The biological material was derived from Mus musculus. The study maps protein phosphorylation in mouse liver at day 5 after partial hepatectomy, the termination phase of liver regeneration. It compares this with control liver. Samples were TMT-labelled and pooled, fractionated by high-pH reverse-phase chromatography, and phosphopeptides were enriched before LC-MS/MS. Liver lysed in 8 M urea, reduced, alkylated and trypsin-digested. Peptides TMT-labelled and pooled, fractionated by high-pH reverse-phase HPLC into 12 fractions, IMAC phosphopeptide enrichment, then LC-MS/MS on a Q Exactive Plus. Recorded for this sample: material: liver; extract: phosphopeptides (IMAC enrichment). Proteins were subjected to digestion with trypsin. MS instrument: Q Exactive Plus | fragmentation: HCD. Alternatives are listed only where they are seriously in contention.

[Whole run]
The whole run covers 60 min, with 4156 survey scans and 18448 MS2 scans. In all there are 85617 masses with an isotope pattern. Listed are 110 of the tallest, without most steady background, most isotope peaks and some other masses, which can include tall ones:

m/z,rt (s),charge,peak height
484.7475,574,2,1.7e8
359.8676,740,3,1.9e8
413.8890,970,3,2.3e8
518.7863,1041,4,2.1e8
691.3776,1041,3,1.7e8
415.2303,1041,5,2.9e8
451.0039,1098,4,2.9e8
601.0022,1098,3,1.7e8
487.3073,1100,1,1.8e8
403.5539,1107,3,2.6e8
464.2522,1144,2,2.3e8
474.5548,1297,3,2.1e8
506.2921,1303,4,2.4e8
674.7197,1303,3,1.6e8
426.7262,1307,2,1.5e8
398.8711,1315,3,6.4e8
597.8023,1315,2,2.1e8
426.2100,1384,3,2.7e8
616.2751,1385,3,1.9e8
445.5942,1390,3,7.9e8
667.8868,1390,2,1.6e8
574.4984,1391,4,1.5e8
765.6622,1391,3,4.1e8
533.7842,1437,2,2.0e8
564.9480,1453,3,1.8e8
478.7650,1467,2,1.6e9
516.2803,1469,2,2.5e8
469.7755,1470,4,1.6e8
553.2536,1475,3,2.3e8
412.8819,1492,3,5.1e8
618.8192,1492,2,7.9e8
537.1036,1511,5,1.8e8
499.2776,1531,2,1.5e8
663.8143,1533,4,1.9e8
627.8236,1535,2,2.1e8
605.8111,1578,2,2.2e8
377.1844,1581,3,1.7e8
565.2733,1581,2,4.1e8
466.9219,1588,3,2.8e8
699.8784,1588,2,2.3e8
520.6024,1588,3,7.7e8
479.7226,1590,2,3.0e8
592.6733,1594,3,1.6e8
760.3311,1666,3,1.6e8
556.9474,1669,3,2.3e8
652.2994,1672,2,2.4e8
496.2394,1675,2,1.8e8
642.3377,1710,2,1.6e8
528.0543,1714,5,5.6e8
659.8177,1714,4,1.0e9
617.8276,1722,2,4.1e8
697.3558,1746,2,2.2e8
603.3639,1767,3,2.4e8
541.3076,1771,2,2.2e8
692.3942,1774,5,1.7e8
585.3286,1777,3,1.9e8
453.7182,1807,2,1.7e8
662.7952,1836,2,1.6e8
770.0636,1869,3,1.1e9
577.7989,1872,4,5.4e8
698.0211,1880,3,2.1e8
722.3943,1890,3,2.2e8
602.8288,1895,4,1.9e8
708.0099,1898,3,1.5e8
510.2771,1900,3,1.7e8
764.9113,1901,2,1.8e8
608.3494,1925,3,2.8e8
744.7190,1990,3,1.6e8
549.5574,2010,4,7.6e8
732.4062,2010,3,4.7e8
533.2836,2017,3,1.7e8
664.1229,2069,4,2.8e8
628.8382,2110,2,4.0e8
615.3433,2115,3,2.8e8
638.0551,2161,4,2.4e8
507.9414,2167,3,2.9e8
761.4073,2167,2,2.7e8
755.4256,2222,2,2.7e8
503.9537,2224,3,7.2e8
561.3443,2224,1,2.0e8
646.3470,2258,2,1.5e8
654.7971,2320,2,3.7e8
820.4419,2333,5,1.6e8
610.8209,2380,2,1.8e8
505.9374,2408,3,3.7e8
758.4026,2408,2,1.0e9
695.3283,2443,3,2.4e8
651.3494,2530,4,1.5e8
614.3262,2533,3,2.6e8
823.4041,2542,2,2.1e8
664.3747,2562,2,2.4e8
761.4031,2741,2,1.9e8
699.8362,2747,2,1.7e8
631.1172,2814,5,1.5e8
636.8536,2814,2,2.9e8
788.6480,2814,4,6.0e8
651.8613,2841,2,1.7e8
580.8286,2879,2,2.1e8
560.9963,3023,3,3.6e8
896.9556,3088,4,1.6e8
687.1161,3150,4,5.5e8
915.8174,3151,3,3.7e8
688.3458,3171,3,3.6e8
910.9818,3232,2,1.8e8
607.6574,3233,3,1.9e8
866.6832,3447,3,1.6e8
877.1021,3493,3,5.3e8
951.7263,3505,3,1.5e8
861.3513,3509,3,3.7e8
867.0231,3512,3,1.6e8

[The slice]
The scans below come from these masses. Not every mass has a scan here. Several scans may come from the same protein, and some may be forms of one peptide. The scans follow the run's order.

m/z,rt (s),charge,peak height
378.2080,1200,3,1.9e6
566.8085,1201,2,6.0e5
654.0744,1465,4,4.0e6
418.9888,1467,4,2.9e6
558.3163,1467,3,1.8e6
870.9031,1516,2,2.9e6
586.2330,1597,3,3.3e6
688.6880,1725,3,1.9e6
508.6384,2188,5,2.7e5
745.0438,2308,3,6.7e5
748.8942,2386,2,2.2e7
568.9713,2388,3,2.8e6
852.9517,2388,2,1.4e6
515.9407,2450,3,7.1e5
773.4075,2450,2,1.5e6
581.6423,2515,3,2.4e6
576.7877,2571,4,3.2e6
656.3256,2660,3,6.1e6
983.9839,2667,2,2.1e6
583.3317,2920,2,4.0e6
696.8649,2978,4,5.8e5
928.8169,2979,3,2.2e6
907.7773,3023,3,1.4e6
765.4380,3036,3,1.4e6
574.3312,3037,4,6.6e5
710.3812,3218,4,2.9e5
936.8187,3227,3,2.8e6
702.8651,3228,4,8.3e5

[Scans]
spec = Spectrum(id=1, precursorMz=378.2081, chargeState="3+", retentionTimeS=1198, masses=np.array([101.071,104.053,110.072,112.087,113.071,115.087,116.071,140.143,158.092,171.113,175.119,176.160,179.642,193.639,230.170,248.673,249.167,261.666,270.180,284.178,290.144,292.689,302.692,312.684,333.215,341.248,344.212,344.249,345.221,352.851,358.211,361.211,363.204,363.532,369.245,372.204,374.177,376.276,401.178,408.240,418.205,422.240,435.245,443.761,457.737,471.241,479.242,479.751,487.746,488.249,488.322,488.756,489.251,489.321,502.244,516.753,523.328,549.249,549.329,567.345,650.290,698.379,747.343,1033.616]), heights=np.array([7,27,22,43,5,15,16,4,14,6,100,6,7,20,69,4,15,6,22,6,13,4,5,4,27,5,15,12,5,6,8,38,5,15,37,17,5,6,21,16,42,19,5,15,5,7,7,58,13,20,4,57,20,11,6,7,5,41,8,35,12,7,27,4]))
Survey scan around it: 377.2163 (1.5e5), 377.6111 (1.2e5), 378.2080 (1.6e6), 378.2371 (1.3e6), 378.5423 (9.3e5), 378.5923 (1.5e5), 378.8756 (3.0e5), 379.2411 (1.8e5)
Peak assignments: 101.071 = immonium Q, 104.053 = immonium M, 112.087 = immonium R-NH3, 158.092 = y_1-NH3, 175.119 = y_1, 193.639 = b_1(2+), 230.170 = cleaved tag, 284.178 = b_3-NH3(2+), 290.144 = y_2, 292.689 = b_3(2+), 358.211 = b_4(2+), 372.204 = prec-H2O(3+), 374.177 = y_6(2+), 401.178 = y_3-NH3, 418.205 = y_3, 422.240 = b_5(2+), 471.241 = b_6-NH3(2+), 479.751 = b_6(2+), 549.249 = y_4, 567.345 = b_3-NH3, 650.290 = y_5, 698.379 = b_4-NH3, 747.343 = y_6
Peptide: (+229.16)-RPTMQDR - very high, 99%
Source protein: Cytochrome P450 2C70 (Cyp2c70, Q91W64)

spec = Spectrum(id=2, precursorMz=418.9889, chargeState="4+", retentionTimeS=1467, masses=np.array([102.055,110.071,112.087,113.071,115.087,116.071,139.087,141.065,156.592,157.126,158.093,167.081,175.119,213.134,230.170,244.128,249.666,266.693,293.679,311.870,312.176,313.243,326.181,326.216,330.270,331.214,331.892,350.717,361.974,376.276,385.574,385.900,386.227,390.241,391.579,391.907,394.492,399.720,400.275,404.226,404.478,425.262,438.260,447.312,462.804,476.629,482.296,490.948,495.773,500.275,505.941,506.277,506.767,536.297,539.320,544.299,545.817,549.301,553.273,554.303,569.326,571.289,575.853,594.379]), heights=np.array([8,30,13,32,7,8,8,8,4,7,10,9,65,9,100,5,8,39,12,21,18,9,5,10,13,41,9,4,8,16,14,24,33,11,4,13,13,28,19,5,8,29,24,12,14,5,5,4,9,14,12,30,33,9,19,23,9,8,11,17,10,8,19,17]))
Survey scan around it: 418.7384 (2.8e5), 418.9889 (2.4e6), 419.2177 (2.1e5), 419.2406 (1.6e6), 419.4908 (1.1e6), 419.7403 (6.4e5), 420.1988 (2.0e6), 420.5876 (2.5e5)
Peak assignments: 102.055 = immonium E, 112.087 = immonium R-NH3, 158.093 = y_1-NH3, 175.119 = y_1, 230.170 = cleaved tag, 266.693 = y_2(2+), 293.679 = b_3(2+), 331.214 = y_3(2+), 399.720 = b_5(2+), 438.260 = y_5(2+), 495.773 = y_6(2+), 500.275 = b_9(3+), 506.767 = b_7(2+), 544.299 = y_7(2+), 569.326 = b_3-NH3, 571.289 = b_8(2+)
Peptide: (+229.16)-AERPDVDEK(+229.16)R - very high, 98%
Source protein: Cytoplasmic dynein 1 heavy chain 1 (Dync1h1, Q9JHU4)

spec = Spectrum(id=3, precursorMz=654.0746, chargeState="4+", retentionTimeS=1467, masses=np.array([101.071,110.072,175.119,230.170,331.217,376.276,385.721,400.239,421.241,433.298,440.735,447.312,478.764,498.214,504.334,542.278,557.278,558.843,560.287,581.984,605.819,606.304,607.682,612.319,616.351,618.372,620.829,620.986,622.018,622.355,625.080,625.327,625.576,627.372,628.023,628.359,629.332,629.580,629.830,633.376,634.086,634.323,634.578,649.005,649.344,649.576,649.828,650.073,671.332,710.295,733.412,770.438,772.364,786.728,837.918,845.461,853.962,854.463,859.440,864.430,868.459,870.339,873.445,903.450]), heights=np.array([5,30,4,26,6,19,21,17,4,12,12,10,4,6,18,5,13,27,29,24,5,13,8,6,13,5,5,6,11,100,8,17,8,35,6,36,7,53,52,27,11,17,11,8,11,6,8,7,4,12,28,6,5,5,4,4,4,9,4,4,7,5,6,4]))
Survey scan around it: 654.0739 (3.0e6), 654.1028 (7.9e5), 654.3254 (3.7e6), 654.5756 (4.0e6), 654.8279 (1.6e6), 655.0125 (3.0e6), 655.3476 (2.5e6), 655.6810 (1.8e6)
Peak assignments: 101.071 = immonium Q, 110.072 = immonium H, 230.170 = cleaved tag, 376.276 = y_1, 385.721 = y_4(2+), 421.241 = y_5(2+), 504.334 = y_2, 560.287 = b_4-H3PO4, 581.984 = y_12(3+), 616.351 = y_3-NH3, 629.580 = prec-H3PO4(4+), 629.830 = prec-H3PO4(4+) 13C, 633.376 = y_3, 649.576 = prec-H2O(4+), 649.828 = prec-H2O(4+) 13C, 650.073 = prec-H2O(4+) 13C2, 770.438 = y_4, 772.364 = b_6-H3PO4, 837.918 = b_13-H3PO4(2+), 870.339 = b_6, 873.445 = b_14-H3PO4(2+)
Peptide: (+229.16)-SSSS(+79.97)PDGSK(+229.16)GQESAHEQK(+229.16) - low, 45%; (+229.16)-SSS(+79.97)SPDGSK(+229.16)GQESAHEQK(+229.16) - very low, 15%; (+229.16)-SS(+79.97)SSPDGSK(+229.16)GQESAHEQK(+229.16) - very low, 15%; (+229.16)-S(+79.97)SSSPDGSK(+229.16)GQESAHEQK(+229.16) - very low, 15%
Localization is not certain.
Source protein: Ribonuclease H1 (Rnaseh1, O70338)

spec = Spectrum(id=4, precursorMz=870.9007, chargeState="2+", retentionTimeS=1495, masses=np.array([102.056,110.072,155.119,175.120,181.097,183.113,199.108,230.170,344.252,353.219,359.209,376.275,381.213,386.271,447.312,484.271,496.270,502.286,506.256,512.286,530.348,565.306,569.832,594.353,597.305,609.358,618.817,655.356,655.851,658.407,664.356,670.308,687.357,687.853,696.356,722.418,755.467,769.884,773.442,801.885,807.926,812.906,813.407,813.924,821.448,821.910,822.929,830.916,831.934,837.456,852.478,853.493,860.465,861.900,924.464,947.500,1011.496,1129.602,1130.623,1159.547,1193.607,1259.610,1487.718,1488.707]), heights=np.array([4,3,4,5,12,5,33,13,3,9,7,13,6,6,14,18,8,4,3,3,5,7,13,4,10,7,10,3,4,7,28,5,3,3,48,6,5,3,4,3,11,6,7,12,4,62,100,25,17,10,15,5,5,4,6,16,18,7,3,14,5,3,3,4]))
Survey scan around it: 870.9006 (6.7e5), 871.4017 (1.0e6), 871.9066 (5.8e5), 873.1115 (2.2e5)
Peak assignments: 110.072 = immonium H, 175.120 = y_1, 230.170 = cleaved tag, 359.209 = y_3, 484.271 = b_4-H3PO4, 821.910 = prec-H3PO4(2+), 861.900 = prec-H2O(2+), 1159.547 = y_11
Peptide: (+229.16)-AGGS(+79.97)PASYHGSTSPR - low, 55%; anything else - low, 45%
Source protein: Epsin-2 (Epn2, Q8CHU3), if the peptide is right

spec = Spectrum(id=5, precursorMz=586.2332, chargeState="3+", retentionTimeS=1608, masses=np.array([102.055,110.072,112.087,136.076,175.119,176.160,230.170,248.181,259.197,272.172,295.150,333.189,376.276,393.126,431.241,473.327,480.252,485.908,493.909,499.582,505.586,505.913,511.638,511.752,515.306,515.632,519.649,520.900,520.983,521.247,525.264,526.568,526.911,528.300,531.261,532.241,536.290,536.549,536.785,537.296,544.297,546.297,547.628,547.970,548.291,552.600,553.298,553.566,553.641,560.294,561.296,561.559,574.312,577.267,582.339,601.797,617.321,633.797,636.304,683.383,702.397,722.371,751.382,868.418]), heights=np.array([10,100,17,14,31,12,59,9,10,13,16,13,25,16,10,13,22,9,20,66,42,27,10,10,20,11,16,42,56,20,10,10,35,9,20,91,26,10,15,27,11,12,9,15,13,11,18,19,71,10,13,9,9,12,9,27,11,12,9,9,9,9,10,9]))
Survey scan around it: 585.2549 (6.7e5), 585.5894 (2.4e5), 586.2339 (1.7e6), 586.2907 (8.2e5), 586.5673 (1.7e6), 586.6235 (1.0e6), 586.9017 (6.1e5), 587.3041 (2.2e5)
Peak assignments: -
Peptide: not identified

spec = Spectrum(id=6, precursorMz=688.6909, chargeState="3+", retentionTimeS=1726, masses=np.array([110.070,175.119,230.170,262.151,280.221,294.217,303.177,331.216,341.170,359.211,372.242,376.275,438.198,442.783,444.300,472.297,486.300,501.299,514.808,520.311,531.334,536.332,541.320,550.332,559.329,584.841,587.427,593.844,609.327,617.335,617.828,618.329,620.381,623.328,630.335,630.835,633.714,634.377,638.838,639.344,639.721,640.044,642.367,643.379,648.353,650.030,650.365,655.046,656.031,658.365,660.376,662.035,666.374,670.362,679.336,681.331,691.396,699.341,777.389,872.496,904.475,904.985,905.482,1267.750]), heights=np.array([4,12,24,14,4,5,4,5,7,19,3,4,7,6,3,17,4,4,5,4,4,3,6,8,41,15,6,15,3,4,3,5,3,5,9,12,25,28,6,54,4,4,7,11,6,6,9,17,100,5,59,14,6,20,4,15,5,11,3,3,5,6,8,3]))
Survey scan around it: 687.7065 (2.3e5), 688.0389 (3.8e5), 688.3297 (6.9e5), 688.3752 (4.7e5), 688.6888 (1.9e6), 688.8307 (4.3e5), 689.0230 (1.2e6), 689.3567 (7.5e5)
Peak assignments: 175.119 = y_1, 230.170 = cleaved tag, 262.151 = y_2, 294.217 = b_1(2+), 341.170 = y_6-H2O(2+), 438.198 = int(PPQD), 442.783 = b_4(2+), 486.300 = b_5(2+), 514.808 = b_6(2+), 541.320 = b_7-H2O(2+), 550.332 = b_7(2+), 584.841 = b_8-H3PO4(2+), 587.427 = b_1, 634.377 = b_9-H3PO4(2+), 656.031 = prec-H3PO4(3+), 681.331 = y_6-H2O, 699.341 = y_6, 1267.750 = b_9-H3PO4
Peptide: (+229.16)-K(+229.16)PAESGAS(+79.97)VPPQDSR - high, 95%; (+229.16)-K(+229.16)PAESGASVPPQDS(+79.97)R - very low, 5%
Localization is not certain.
Source protein: Epsin-2 (Epn2, Q8CHU3)

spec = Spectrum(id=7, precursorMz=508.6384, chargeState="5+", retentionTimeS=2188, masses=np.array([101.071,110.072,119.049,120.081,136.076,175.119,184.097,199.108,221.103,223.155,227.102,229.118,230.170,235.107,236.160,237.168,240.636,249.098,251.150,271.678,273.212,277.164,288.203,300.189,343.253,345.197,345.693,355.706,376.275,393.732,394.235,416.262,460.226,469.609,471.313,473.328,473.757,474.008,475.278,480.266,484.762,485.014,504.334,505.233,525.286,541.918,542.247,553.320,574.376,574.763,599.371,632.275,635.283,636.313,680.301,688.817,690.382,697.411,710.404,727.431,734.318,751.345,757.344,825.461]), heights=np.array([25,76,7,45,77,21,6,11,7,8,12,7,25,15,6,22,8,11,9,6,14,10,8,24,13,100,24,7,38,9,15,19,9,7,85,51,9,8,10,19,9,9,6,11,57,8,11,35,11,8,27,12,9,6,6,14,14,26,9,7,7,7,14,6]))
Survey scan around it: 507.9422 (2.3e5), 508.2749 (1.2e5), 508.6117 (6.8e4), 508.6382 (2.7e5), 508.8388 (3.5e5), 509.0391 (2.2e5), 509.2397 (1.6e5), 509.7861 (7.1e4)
Peak assignments: 101.071 = immonium Q, 110.072 = immonium H, 120.081 = immonium F, 136.076 = immonium Y, 175.119 = y_1, 223.155 = int(HL-CO), 229.118 = int(LD), 230.170 = cleaved tag, 251.150 = int(HL), 277.164 = y_4(2+), 288.203 = y_2, 345.197 = b_1, 345.693 = y_5(2+), 416.262 = y_3, 460.226 = y_7(2+), 480.266 = a_2, 505.233 = y_12(3+), 553.320 = y_4, 574.763 = y_9(2+), 632.275 = y_10(2+), 635.283 = y_15(3+), 636.313 = b_3, 680.301 = y_11-NH3(2+), 688.817 = y_11(2+), 690.382 = y_5, 734.318 = b_4-NH3, 751.345 = b_4, 757.344 = y_12(2+)
Peptide: (+229.16)-DYQDFQHLDNDNDHHQLR - very high, 99%
Source protein: Asialoglycoprotein receptor 1 (Asgr1, P34927)

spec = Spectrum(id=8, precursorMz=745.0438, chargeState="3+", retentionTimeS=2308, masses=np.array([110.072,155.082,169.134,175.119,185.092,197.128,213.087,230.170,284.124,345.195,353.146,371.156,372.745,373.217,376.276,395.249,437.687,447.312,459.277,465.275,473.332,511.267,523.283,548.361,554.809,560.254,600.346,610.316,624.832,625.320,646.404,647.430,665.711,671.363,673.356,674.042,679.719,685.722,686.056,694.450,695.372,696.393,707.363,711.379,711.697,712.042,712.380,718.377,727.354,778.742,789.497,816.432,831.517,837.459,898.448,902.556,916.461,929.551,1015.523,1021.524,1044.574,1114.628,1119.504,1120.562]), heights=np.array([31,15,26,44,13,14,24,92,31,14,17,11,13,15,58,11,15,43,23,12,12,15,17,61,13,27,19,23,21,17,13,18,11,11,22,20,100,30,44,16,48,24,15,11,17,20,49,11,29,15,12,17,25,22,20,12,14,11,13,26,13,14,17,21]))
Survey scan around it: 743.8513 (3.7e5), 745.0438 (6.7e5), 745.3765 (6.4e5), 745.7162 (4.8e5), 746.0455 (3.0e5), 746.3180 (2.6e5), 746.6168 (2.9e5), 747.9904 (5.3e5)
Peak assignments: 110.072 = immonium H, 230.170 = cleaved tag, 284.124 = int(PDA), 371.156 = int(PDAS), 372.745 = y_5(2+), 376.276 = y_1, 437.687 = b_6-H2O(2+), 447.312 = y_2, 511.267 = b_8-H3PO4(2+), 523.283 = b_3-H2O, 548.361 = y_3, 560.254 = b_8(2+), 610.316 = b_4-H3PO4, 647.430 = y_4, 707.363 = b_5-H3PO4, 712.380 = prec-H3PO4(3+), 831.517 = y_6, 902.556 = y_7, 1021.524 = b_8-H3PO4, 1114.628 = y_9, 1119.504 = b_8
Peptide: (+229.16)-SHSS(+79.97)PSLNPDASPVTAK(+229.16) - very low, 35%; (+229.16)-SHS(+79.97)SPSLNPDASPVTAK(+229.16) - very low, 35%; (+229.16)-S(+79.97)HSSPSLNPDASPVTAK(+229.16) - very low, 15%; (+229.16)-SHSSPS(+79.97)LNPDASPVTAK(+229.16) - very low, 10%
Localization is not certain.
Source protein: PH and SEC7 domain-containing protein 3 (Psd3, Q2PFD7)

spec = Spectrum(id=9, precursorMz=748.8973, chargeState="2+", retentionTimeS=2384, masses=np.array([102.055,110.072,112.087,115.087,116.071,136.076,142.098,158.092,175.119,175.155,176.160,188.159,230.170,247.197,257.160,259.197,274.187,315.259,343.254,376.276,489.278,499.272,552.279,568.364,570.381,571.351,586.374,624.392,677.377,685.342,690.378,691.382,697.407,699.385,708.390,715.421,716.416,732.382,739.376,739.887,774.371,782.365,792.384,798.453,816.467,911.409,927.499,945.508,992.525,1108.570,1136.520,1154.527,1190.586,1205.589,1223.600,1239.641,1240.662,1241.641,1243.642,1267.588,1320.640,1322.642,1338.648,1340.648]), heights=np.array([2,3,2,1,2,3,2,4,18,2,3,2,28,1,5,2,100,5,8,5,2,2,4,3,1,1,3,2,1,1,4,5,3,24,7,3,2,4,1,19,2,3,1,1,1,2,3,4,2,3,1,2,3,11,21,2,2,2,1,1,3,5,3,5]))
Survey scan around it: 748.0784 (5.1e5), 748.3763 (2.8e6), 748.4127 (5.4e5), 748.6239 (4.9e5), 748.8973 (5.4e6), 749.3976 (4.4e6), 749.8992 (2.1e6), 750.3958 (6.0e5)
Peak assignments: -
Peptide: unknown

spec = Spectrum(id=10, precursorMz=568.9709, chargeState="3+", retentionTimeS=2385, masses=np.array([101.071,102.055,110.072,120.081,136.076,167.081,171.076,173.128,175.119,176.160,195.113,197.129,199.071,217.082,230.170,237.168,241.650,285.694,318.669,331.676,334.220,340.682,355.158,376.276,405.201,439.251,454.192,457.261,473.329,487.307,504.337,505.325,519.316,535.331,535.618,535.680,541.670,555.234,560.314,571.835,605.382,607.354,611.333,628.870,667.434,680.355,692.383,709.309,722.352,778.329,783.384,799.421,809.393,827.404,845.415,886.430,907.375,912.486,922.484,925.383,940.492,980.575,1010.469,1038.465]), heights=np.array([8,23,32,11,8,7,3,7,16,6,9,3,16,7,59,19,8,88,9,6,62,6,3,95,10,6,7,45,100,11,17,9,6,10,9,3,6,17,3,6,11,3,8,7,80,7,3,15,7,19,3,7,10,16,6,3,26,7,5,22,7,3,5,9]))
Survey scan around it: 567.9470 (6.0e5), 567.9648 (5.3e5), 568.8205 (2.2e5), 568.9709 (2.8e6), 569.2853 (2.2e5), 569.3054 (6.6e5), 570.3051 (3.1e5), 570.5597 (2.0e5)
Peak assignments: 102.055 = immonium E, 195.113 = int(PP), 199.071 = int(SE-H2O), 217.082 = int(SE), 230.170 = cleaved tag, 237.168 = y_2(2+), 285.694 = y_3(2+), 334.220 = y_4(2+), 376.276 = y_1, 457.261 = b_3-H3PO4, 473.329 = y_2, 555.234 = b_3, 611.333 = b_5-H3PO4, 667.434 = y_4, 709.309 = b_5, 778.329 = b_6-H2O, 827.404 = b_7-H3PO4, 907.375 = b_7-H2O, 925.383 = b_7, 940.492 = b_8-H3PO4, 1010.469 = a_8, 1038.465 = b_8
Peptide: (+229.16)-GTS(+79.97)PGSELPPPK(+229.16) - high, 85%; (+229.16)-GT(+79.97)SPGSELPPPK(+229.16) - very low, 10%
Localization is not certain.
Source protein: Protein PRRC2A (Prrc2a, Q7TSC1)

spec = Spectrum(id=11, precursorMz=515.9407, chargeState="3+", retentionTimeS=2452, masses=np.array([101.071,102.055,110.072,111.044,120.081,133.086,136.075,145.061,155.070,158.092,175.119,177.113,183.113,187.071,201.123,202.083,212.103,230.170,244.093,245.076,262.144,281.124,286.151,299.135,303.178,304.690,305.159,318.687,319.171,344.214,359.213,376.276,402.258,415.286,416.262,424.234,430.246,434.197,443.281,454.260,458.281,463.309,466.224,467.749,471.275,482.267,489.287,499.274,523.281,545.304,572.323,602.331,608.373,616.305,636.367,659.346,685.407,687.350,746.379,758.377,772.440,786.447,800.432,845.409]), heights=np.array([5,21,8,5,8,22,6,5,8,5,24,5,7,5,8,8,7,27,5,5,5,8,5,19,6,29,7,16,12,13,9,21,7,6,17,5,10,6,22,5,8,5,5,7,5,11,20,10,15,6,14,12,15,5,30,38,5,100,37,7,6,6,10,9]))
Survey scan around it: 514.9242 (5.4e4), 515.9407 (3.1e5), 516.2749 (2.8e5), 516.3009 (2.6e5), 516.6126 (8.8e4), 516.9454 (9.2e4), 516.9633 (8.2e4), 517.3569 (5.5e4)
Peak assignments: 101.071 = immonium Q, 102.055 = immonium E, 158.092 = y_1-NH3, 175.119 = y_1, 202.083 = int(SGG), 230.170 = cleaved tag, 244.093 = int(GGE), 286.151 = y_2-NH3, 303.178 = y_2, 344.214 = b_1, 415.286 = a_2, 416.262 = y_3, 443.281 = b_2, 545.304 = y_4, 572.323 = b_3, 602.331 = y_5, 659.346 = y_6, 687.350 = b_4, 746.379 = y_7, 772.440 = a_5, 800.432 = b_5
Peptide: (+229.16)-NVEDLSGGELQR - very high, 99%
Source protein: ATP-binding cassette sub-family E member 1 (Abce1, P61222)

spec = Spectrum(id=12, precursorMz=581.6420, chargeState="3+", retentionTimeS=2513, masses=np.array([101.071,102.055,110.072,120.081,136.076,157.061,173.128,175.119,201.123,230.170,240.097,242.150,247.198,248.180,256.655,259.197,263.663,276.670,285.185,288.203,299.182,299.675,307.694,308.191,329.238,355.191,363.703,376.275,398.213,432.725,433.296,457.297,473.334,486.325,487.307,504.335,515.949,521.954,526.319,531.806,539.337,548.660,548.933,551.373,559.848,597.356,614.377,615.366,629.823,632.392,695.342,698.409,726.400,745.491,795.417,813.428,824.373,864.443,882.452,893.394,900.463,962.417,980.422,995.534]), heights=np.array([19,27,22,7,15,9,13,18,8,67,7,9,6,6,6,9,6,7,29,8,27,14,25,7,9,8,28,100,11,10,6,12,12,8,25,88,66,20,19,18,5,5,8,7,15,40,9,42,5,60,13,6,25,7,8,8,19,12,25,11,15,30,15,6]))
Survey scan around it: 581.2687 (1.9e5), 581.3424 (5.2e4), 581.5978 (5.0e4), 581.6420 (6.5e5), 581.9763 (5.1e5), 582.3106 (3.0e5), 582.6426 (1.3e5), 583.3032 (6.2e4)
Peak assignments: 101.071 = immonium Q, 102.055 = immonium E, 173.128 = int(SL-CO), 201.123 = int(SL), 230.170 = cleaved tag, 242.150 = int(LQ), 329.238 = b_1, 376.275 = y_1, 457.297 = b_2, 486.325 = y_2-H2O, 487.307 = y_2-NH3, 504.335 = y_2, 526.319 = b_3-H3PO4, 597.356 = b_4-H3PO4, 615.366 = y_3-NH3, 632.392 = y_3, 726.400 = b_5-H3PO4, 813.428 = b_6-H3PO4, 824.373 = b_5, 893.394 = b_6-H2O, 900.463 = b_7-H3PO4, 980.422 = b_7-H2O
Peptide: (+229.16)-VQS(+79.97)AESSLQQK(+229.16) - very high, 99%
Source protein: RUN and FYVE domain-containing protein 1 (Rufy1, Q8BIJ7)

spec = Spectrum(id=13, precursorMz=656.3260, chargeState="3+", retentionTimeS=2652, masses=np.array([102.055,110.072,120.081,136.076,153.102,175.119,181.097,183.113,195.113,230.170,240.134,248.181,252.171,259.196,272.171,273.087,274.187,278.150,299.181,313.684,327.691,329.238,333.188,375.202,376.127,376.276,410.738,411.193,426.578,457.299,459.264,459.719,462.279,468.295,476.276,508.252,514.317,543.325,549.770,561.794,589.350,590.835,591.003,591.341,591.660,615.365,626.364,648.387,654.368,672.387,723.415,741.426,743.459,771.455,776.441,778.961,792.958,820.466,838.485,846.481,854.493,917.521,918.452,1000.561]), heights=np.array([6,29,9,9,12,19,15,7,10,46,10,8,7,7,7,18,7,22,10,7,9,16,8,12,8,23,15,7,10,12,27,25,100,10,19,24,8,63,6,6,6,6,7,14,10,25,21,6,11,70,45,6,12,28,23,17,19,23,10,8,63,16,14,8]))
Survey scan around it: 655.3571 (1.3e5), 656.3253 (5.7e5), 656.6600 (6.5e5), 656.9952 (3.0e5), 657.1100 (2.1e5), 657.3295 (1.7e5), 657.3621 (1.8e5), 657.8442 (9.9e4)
Peak assignments: 175.119 = y_1, 195.113 = int(PP), 230.170 = cleaved tag, 313.684 = y_6-H3PO4(2+), 329.238 = b_1, 333.188 = y_3, 376.127 = int(T(+79.97)PP), 410.738 = y_8-H3PO4(2+), 457.299 = b_2, 459.264 = y_9-H3PO4(2+), 508.252 = y_9(2+), 514.317 = b_3, 543.325 = y_5, 549.770 = y_10-H3PO4(2+), 615.365 = b_4, 626.364 = y_6-H3PO4, 672.387 = b_5, 723.415 = y_7-H3PO4, 743.459 = a_6, 771.455 = b_6, 820.466 = y_8-H3PO4, 854.493 = b_7-H3PO4, 917.521 = y_9-H3PO4, 918.452 = y_8
Peptide: (+229.16)-VQGTGVT(+79.97)PPPT(+79.97)PLGTR - very high, 99%
Source protein: Pyridoxal-dependent decarboxylase domain-containing protein 1 (Pdxdc1, Q99K01)

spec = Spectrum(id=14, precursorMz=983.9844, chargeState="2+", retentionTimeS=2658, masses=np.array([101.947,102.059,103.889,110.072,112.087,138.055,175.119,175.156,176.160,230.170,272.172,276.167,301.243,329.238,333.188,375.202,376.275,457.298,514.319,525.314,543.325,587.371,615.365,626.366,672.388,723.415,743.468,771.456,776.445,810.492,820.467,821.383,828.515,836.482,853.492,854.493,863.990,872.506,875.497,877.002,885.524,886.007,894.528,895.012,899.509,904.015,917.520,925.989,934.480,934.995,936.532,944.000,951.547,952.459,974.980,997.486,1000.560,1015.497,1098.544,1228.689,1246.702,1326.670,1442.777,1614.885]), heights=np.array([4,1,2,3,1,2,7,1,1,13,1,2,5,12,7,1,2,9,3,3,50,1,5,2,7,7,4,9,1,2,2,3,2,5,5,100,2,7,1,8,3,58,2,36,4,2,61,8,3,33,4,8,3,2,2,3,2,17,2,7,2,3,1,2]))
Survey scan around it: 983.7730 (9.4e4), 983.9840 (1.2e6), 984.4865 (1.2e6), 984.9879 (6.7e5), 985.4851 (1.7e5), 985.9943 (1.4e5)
Same neutral mass as scan 13, at another charge and at about the same time. The peaks in common include scan 13's b_2, b_3, b_4, b_5, b_6, y_1, y_3 and y_5.
Peak assignments: 112.087 = immonium R-NH3, 175.119 = y_1, 230.170 = cleaved tag, 276.167 = y_2, 301.243 = a_1, 329.238 = b_1, 333.188 = y_3, 457.298 = b_2, 514.319 = b_3, 525.314 = y_5-H2O, 543.325 = y_5, 587.371 = a_4, 615.365 = b_4, 626.366 = y_6-H3PO4, 672.388 = b_5, 723.415 = y_7-H3PO4, 771.456 = b_6, 820.467 = y_8-H3PO4, 854.493 = b_7-H3PO4, 917.520 = y_9-H3PO4, 934.995 = prec-H3PO4(2+), 951.547 = b_8-H3PO4, 974.980 = prec-H2O(2+), 997.486 = y_9-H2O, 1015.497 = y_9, 1098.544 = y_10-H3PO4, 1326.670 = b_11-H3PO4
Peptide: (+229.16)-VQGTGVT(+79.97)PPPT(+79.97)PLGTR - very high, 99%
Source protein: Pyridoxal-dependent decarboxylase domain-containing protein 1 (Pdxdc1, Q99K01)

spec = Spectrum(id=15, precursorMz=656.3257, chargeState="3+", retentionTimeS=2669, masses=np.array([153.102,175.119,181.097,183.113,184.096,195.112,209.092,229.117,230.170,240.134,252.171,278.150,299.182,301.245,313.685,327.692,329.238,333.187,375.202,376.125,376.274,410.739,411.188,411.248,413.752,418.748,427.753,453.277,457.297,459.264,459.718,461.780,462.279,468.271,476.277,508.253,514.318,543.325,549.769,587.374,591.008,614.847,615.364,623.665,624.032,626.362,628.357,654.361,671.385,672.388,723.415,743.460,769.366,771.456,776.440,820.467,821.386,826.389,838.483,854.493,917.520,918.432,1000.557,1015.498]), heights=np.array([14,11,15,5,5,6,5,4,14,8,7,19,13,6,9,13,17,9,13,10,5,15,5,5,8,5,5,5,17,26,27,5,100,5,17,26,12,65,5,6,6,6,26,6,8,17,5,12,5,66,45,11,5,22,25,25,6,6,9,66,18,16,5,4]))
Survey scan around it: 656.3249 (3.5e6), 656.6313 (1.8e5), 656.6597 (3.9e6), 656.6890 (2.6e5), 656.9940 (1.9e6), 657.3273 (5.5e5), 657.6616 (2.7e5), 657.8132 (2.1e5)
The same precursor as scan 13 and at about the same time. Shared peaks include that scan's b_4, b_5, b_6, y_1, y_3, y_5, y_8 and y_9(2+).
Peak assignments: 175.119 = y_1, 195.112 = int(PP), 230.170 = cleaved tag, 301.245 = a_1, 313.685 = y_6-H3PO4(2+), 329.238 = b_1, 333.187 = y_3, 376.125 = int(T(+79.97)PP), 410.739 = y_8-H3PO4(2+), 457.297 = b_2, 459.264 = y_9-H3PO4(2+), 508.253 = y_9(2+), 514.318 = b_3, 543.325 = y_5, 549.769 = y_10-H3PO4(2+), 587.374 = a_4, 615.364 = b_4, 623.665 = prec-H3PO4(3+), 626.362 = y_6-H3PO4, 672.388 = b_5, 723.415 = y_7-H3PO4, 743.460 = a_6, 771.456 = b_6, 820.467 = y_8-H3PO4, 821.386 = y_7, 854.493 = b_7-H3PO4, 917.520 = y_9-H3PO4, 918.432 = y_8, 1015.498 = y_9
Peptide: (+229.16)-VQGTGVT(+79.97)PPPT(+79.97)PLGTR - very high, 99%
Source protein: Pyridoxal-dependent decarboxylase domain-containing protein 1 (Pdxdc1, Q99K01)

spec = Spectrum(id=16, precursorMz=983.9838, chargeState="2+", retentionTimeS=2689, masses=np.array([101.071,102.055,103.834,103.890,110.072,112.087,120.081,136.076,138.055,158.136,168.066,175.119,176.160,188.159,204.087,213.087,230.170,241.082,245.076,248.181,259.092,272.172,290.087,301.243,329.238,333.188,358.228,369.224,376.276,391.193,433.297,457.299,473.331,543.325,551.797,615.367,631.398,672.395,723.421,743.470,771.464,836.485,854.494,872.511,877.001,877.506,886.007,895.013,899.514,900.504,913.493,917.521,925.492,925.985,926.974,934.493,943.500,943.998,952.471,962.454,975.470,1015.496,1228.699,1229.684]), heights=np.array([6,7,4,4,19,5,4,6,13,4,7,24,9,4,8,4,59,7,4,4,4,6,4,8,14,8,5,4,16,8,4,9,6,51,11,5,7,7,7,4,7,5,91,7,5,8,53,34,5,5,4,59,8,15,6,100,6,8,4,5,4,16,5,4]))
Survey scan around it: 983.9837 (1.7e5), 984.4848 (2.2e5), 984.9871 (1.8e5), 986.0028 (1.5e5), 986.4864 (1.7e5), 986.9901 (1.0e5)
Same precursor as scan 14. Shared peaks include that scan's b_2, b_4, b_5, b_6, y_1, y_3, y_5 and y_9.
Peak assignments: 101.071 = immonium Q, 112.087 = immonium R-NH3, 175.119 = y_1, 230.170 = cleaved tag, 301.243 = a_1, 329.238 = b_1, 333.188 = y_3, 457.299 = b_2, 543.325 = y_5, 615.367 = b_4, 672.395 = b_5, 723.421 = y_7-H3PO4, 771.464 = b_6, 854.494 = b_7-H3PO4, 917.521 = y_9-H3PO4, 952.471 = b_7, 975.470 = prec-NH3(2+), 1015.496 = y_9
Peptide: (+229.16)-VQGTGVT(+79.97)PPPT(+79.97)PLGTR - very high, 99%
Source protein: Pyridoxal-dependent decarboxylase domain-containing protein 1 (Pdxdc1, Q99K01)

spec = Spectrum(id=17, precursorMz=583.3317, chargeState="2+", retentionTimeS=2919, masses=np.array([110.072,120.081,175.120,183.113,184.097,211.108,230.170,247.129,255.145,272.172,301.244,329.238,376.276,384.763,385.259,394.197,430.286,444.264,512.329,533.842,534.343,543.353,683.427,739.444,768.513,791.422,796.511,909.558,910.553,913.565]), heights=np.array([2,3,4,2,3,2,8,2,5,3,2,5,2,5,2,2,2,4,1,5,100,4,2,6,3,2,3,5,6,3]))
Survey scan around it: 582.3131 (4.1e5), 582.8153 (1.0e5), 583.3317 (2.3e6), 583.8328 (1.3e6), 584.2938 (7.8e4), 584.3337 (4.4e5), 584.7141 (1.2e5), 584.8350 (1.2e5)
Peak assignments: 175.120 = y_1, 230.170 = cleaved tag, 255.145 = y_2-NH3, 272.172 = y_2, 301.244 = a_1, 329.238 = b_1, 385.259 = y_3, 430.286 = b_2, 534.343 = prec-H3PO4(2+), 683.427 = b_5-H3PO4, 739.444 = y_7-H3PO4, 796.511 = b_6-H3PO4
Peptide: (+229.16)-VTIAS(+79.97)LPR - very high, 98%
Source protein: Inositol 1,4,5-triphosphate receptor associated 2 (Irag2, Q60664)

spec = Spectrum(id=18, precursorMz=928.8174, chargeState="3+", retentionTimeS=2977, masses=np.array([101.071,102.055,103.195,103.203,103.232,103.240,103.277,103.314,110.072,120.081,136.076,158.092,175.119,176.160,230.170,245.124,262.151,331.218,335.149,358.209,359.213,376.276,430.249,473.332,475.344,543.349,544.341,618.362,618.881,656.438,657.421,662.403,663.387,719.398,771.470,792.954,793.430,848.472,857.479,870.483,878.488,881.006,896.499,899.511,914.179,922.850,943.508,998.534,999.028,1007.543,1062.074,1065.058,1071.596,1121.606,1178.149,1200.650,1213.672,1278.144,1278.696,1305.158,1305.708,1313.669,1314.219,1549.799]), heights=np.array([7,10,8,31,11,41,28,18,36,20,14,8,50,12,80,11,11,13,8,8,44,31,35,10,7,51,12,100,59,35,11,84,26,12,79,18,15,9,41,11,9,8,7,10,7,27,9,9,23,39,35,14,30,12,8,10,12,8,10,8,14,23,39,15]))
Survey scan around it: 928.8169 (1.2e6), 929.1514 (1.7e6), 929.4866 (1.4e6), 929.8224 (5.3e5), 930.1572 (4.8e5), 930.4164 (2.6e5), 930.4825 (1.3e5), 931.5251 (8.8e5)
Peak assignments: 101.071 = immonium Q, 102.055 = immonium E, 120.081 = immonium F, 158.092 = y_1-NH3, 175.119 = y_1, 230.170 = cleaved tag, 245.124 = y_2-NH3, 262.151 = y_2, 331.218 = a_1, 358.209 = y_3-NH3, 359.213 = b_1, 430.249 = b_2, 618.362 = y_9(2+), 719.398 = y_11(2+), 899.511 = b_6
Peptide: (+229.16)-EALIDQGDEFSDK(+229.16)TDSSLLSR - high, 90%
Source protein: Cytochrome P450 2C70 (Cyp2c70, Q91W64)

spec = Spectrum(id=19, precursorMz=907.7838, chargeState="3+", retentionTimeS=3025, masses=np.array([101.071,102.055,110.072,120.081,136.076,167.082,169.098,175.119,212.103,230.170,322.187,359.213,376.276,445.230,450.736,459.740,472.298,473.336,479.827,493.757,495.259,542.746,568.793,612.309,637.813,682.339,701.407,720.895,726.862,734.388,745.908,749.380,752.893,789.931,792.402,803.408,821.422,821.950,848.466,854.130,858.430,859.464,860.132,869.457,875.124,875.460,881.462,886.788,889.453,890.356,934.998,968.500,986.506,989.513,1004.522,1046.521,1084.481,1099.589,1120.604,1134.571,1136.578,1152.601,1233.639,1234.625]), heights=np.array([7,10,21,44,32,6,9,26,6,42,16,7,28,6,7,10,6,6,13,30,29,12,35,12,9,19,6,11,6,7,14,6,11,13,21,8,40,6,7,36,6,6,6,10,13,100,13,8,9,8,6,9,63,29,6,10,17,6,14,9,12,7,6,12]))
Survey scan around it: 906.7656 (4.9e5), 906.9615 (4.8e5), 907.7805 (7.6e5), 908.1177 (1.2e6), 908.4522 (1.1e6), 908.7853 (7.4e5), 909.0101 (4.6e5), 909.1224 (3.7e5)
Peak assignments: 120.081 = immonium F, 136.076 = immonium Y, 175.119 = y_1, 230.170 = cleaved tag, 445.230 = y_9-H3PO4(2+), 493.757 = y_10-H3PO4(2+), 542.746 = y_10(2+), 734.388 = b_6, 792.402 = y_8-H3PO4, 803.408 = b_7-H2O, 821.422 = b_7, 889.453 = y_9-H3PO4, 986.506 = y_10-H3PO4, 989.513 = b_9, 1084.481 = y_10, 1099.589 = y_11-H3PO4, 1136.578 = b_10
Peptide: (+229.16)-VSSSSGSPAFSSAAALPPGS(+79.97)YASLGR via the M+1 peak - low, 55%; (+229.16)-VSSSSGSPAFSSAAALPPGSYAS(+79.97)LGR via the M+1 peak - very low, 35%
Localization is not certain.
Source protein: CLIP-associating protein 1 (Clasp1, A0A087WP42)

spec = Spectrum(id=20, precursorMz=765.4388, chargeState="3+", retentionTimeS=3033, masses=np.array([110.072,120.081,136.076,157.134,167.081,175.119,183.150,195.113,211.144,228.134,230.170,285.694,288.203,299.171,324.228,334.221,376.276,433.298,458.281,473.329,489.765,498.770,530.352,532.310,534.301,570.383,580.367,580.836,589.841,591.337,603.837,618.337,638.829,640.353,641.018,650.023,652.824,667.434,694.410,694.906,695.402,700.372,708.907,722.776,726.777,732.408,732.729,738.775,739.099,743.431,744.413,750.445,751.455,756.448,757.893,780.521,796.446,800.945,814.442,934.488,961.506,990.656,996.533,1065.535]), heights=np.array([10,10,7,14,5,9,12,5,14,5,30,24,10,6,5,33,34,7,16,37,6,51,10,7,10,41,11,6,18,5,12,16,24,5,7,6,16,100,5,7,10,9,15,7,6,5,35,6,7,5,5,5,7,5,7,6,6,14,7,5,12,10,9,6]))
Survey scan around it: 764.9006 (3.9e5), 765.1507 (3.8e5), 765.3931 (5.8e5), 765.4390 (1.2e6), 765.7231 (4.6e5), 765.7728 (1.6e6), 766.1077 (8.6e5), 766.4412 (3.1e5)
Peak assignments: 183.150 = int(PI-CO), 195.113 = int(PP), 211.144 = int(PI), 230.170 = cleaved tag, 285.694 = y_3(2+), 324.228 = int(IPL), 334.221 = y_4(2+), 376.276 = y_1, 458.281 = b_2, 473.329 = y_2, 498.770 = b_7-H3PO4(2+), 570.383 = y_3, 603.837 = b_9-H3PO4(2+), 652.824 = b_9(2+), 667.434 = y_4, 708.907 = b_11-H3PO4(2+), 743.431 = b_4, 757.893 = b_11(2+), 780.521 = y_5, 814.442 = b_12(2+), 990.656 = y_7, 996.533 = b_7-H3PO4
Peptide: (+229.16)-LDERPSS(+79.97)PIPLLPPPK(+229.16) - high, 85%; (+229.16)-LDERPS(+79.97)SPIPLLPPPK(+229.16) - very low, 10%
Localization is not certain.
Source protein: Histone-lysine N-methyltransferase SETD1A (Setd1a, E9PYH6)

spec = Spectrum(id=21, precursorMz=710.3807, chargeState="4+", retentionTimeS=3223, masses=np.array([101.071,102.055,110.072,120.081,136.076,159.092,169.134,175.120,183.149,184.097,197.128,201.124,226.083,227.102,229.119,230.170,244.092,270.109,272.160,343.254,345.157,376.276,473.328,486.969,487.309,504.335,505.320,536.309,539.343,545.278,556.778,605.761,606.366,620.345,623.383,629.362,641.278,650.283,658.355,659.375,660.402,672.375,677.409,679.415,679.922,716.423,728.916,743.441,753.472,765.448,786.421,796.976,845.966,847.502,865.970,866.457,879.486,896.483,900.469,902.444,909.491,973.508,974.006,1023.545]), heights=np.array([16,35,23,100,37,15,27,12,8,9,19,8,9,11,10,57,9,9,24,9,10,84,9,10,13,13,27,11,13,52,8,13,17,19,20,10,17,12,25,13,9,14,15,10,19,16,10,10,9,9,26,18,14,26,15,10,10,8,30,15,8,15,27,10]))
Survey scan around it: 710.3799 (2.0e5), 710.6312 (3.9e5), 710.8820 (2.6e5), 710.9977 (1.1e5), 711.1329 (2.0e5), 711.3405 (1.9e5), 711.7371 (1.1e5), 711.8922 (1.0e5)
Peak assignments: 101.071 = immonium Q, 102.055 = immonium E, 120.081 = immonium F, 201.124 = int(IS), 229.119 = int(DI), 230.170 = cleaved tag, 376.276 = y_1, 487.309 = y_2-NH3, 504.335 = y_2, 545.278 = b_3, 620.345 = y_6-NH3(2+), 623.383 = y_7-H3PO4(2+), 658.355 = b_4, 672.375 = y_7(2+), 679.922 = y_8-H3PO4(2+), 728.916 = y_8(2+), 753.472 = y_9-H3PO4(2+), 786.421 = b_5, 796.976 = y_10-H3PO4(2+), 845.966 = y_10(2+), 847.502 = y_11-H3PO4(2+), 896.483 = y_11(2+), 900.469 = b_6
Peptide: (+229.16)-EADIQNFTSFISK(+229.16)DS(+79.97)IQK(+229.16) - moderate, 75%; (+229.16)-EADIQNFTSFIS(+79.97)K(+229.16)DSIQK(+229.16) - very low, 25%
Localization is not certain.
Source protein: Enoyl-CoA delta isomerase 1, mitochondrial (Eci1, P42125)

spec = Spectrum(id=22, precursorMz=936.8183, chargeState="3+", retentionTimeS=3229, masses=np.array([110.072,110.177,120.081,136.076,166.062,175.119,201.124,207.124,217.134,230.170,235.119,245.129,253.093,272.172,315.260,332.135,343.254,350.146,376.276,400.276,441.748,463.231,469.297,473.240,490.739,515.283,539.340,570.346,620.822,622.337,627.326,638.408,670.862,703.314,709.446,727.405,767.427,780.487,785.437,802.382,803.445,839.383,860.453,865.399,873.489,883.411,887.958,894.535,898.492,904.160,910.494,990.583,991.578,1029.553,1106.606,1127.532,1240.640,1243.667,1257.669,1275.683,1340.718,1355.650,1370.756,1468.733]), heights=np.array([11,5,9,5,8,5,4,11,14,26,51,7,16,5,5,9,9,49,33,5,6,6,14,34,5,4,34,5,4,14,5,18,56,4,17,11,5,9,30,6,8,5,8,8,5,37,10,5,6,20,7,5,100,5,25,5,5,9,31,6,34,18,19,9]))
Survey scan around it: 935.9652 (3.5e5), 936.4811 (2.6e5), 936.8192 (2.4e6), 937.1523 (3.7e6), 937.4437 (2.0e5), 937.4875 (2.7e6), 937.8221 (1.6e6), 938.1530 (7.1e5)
Peak assignments: 110.072 = immonium H, 120.081 = immonium F, 136.076 = immonium Y, 207.124 = int(PH-CO), 217.134 = int(PF-CO), 230.170 = cleaved tag, 235.119 = int(PH), 245.129 = int(PF), 253.093 = int(HD), 315.260 = a_1, 343.254 = b_1, 350.146 = int(PHD), 376.276 = y_1, 400.276 = b_2, 463.231 = int(DIPH), 469.297 = b_3-H3PO4, 473.240 = int(PFLD), 539.340 = y_2, 570.346 = b_4-H3PO4, 622.337 = y_9(2+), 638.408 = y_3, 670.862 = y_10(2+), 709.446 = y_4, 727.405 = y_11(2+), 780.487 = y_5, 785.437 = b_6-H3PO4, 860.453 = b_14-H3PO4(2+), 865.399 = b_6-H2O, 883.411 = b_6, 894.535 = y_6, 904.160 = prec-H3PO4(3+), 991.578 = y_7, 1029.553 = b_8-H3PO4, 1106.606 = y_8, 1127.532 = b_8, 1243.667 = y_9, 1257.669 = b_10-H3PO4, 1340.718 = y_10, 1355.650 = b_10, 1370.756 = b_11-H3PO4, 1468.733 = b_11
Peptide: (+229.16)-IGS(+79.97)TTNPFLDIPHDPNAAVYK(+229.16) - high, 90%; (+229.16)-IGST(+79.97)TNPFLDIPHDPNAAVYK(+229.16) - very low, 10%
Localization is not certain.
Source protein: PH and SEC7 domain-containing protein 3 (Psd3, Q2PFD7)

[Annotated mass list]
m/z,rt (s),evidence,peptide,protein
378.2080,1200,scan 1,(+229.16)-RPTMQDR,Cyp2c70
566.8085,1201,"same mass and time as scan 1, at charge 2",(+229.16)-RPTMQDR,Cyp2c70
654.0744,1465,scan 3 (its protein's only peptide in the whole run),(+229.16)-SSSS(+79.97)PDGSK(+229.16)GQESAHEQK(+229.16) (site uncertain),Rnaseh1 (rests on one peptide)
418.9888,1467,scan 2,(+229.16)-AERPDVDEK(+229.16)R,Dync1h1
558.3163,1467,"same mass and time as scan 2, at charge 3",(+229.16)-AERPDVDEK(+229.16)R,Dync1h1
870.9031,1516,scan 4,(+229.16)-AGGS(+79.97)PASYHGSTSPR (uncertain),"Epn2, if the peptide is right"
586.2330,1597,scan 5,unknown,-
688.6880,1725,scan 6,(+229.16)-K(+229.16)PAESGAS(+79.97)VPPQDSR (site uncertain),Epn2
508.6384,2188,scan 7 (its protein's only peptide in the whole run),(+229.16)-DYQDFQHLDNDNDHHQLR,Asgr1 (rests on one peptide)
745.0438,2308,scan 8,(+229.16)-SHSS(+79.97)PSLNPDASPVTAK(+229.16) (site uncertain),Psd3
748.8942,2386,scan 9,unknown,-
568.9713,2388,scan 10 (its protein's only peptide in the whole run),(+229.16)-GTS(+79.97)PGSELPPPK(+229.16) (site uncertain),Prrc2a (rests on one peptide)
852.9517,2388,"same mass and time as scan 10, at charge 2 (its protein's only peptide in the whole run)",(+229.16)-GTS(+79.97)PGSELPPPK(+229.16) (site uncertain),Prrc2a (rests on one peptide)
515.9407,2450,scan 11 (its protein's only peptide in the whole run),(+229.16)-NVEDLSGGELQR,Abce1 (rests on one peptide)
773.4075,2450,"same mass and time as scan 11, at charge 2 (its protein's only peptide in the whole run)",(+229.16)-NVEDLSGGELQR,Abce1 (rests on one peptide)
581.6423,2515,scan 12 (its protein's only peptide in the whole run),(+229.16)-VQS(+79.97)AESSLQQK(+229.16),Rufy1 (rests on one peptide)
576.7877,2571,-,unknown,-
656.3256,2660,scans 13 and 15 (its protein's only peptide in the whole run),(+229.16)-VQGTGVT(+79.97)PPPT(+79.97)PLGTR,Pdxdc1 (rests on one peptide)
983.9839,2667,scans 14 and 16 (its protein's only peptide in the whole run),(+229.16)-VQGTGVT(+79.97)PPPT(+79.97)PLGTR,Pdxdc1 (rests on one peptide)
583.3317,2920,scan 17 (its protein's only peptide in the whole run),(+229.16)-VTIAS(+79.97)LPR,Irag2 (rests on one peptide)
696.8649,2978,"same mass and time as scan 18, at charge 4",(+229.16)-EALIDQGDEFSDK(+229.16)TDSSLLSR,Cyp2c70
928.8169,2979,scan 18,(+229.16)-EALIDQGDEFSDK(+229.16)TDSSLLSR,Cyp2c70
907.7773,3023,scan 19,(+229.16)-VSSSSGSPAFSSAAALPPGS(+79.97)YASLGR via the M+1 peak (site uncertain),Clasp1
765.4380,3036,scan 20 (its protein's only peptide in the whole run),(+229.16)-LDERPSS(+79.97)PIPLLPPPK(+229.16) (site uncertain),Setd1a (rests on one peptide)
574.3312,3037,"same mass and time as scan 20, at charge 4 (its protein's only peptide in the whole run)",(+229.16)-LDERPSS(+79.97)PIPLLPPPK(+229.16) (site uncertain),Setd1a (rests on one peptide)
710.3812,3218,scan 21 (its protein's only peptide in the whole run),(+229.16)-EADIQNFTSFISK(+229.16)DS(+79.97)IQK(+229.16) (site uncertain),Eci1 (rests on one peptide)
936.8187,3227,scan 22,(+229.16)-IGS(+79.97)TTNPFLDIPHDPNAAVYK(+229.16) (site uncertain),Psd3
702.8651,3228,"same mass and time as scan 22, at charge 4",(+229.16)-IGS(+79.97)TTNPFLDIPHDPNAAVYK(+229.16) (site uncertain),Psd3

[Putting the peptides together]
- Scans 1 and 18: 2 peptides of Cytochrome P450 2C70 (Cyp2c70, Q91W64). These scans cover residues 85-105 and 335-341 of its 489 residues.
- Scans 8 and 22: 2 peptides of PH and SEC7 domain-containing protein 3 (Psd3, Q2PFD7). These scans cover residues 757-777 and 998-1014 of its 1037 residues.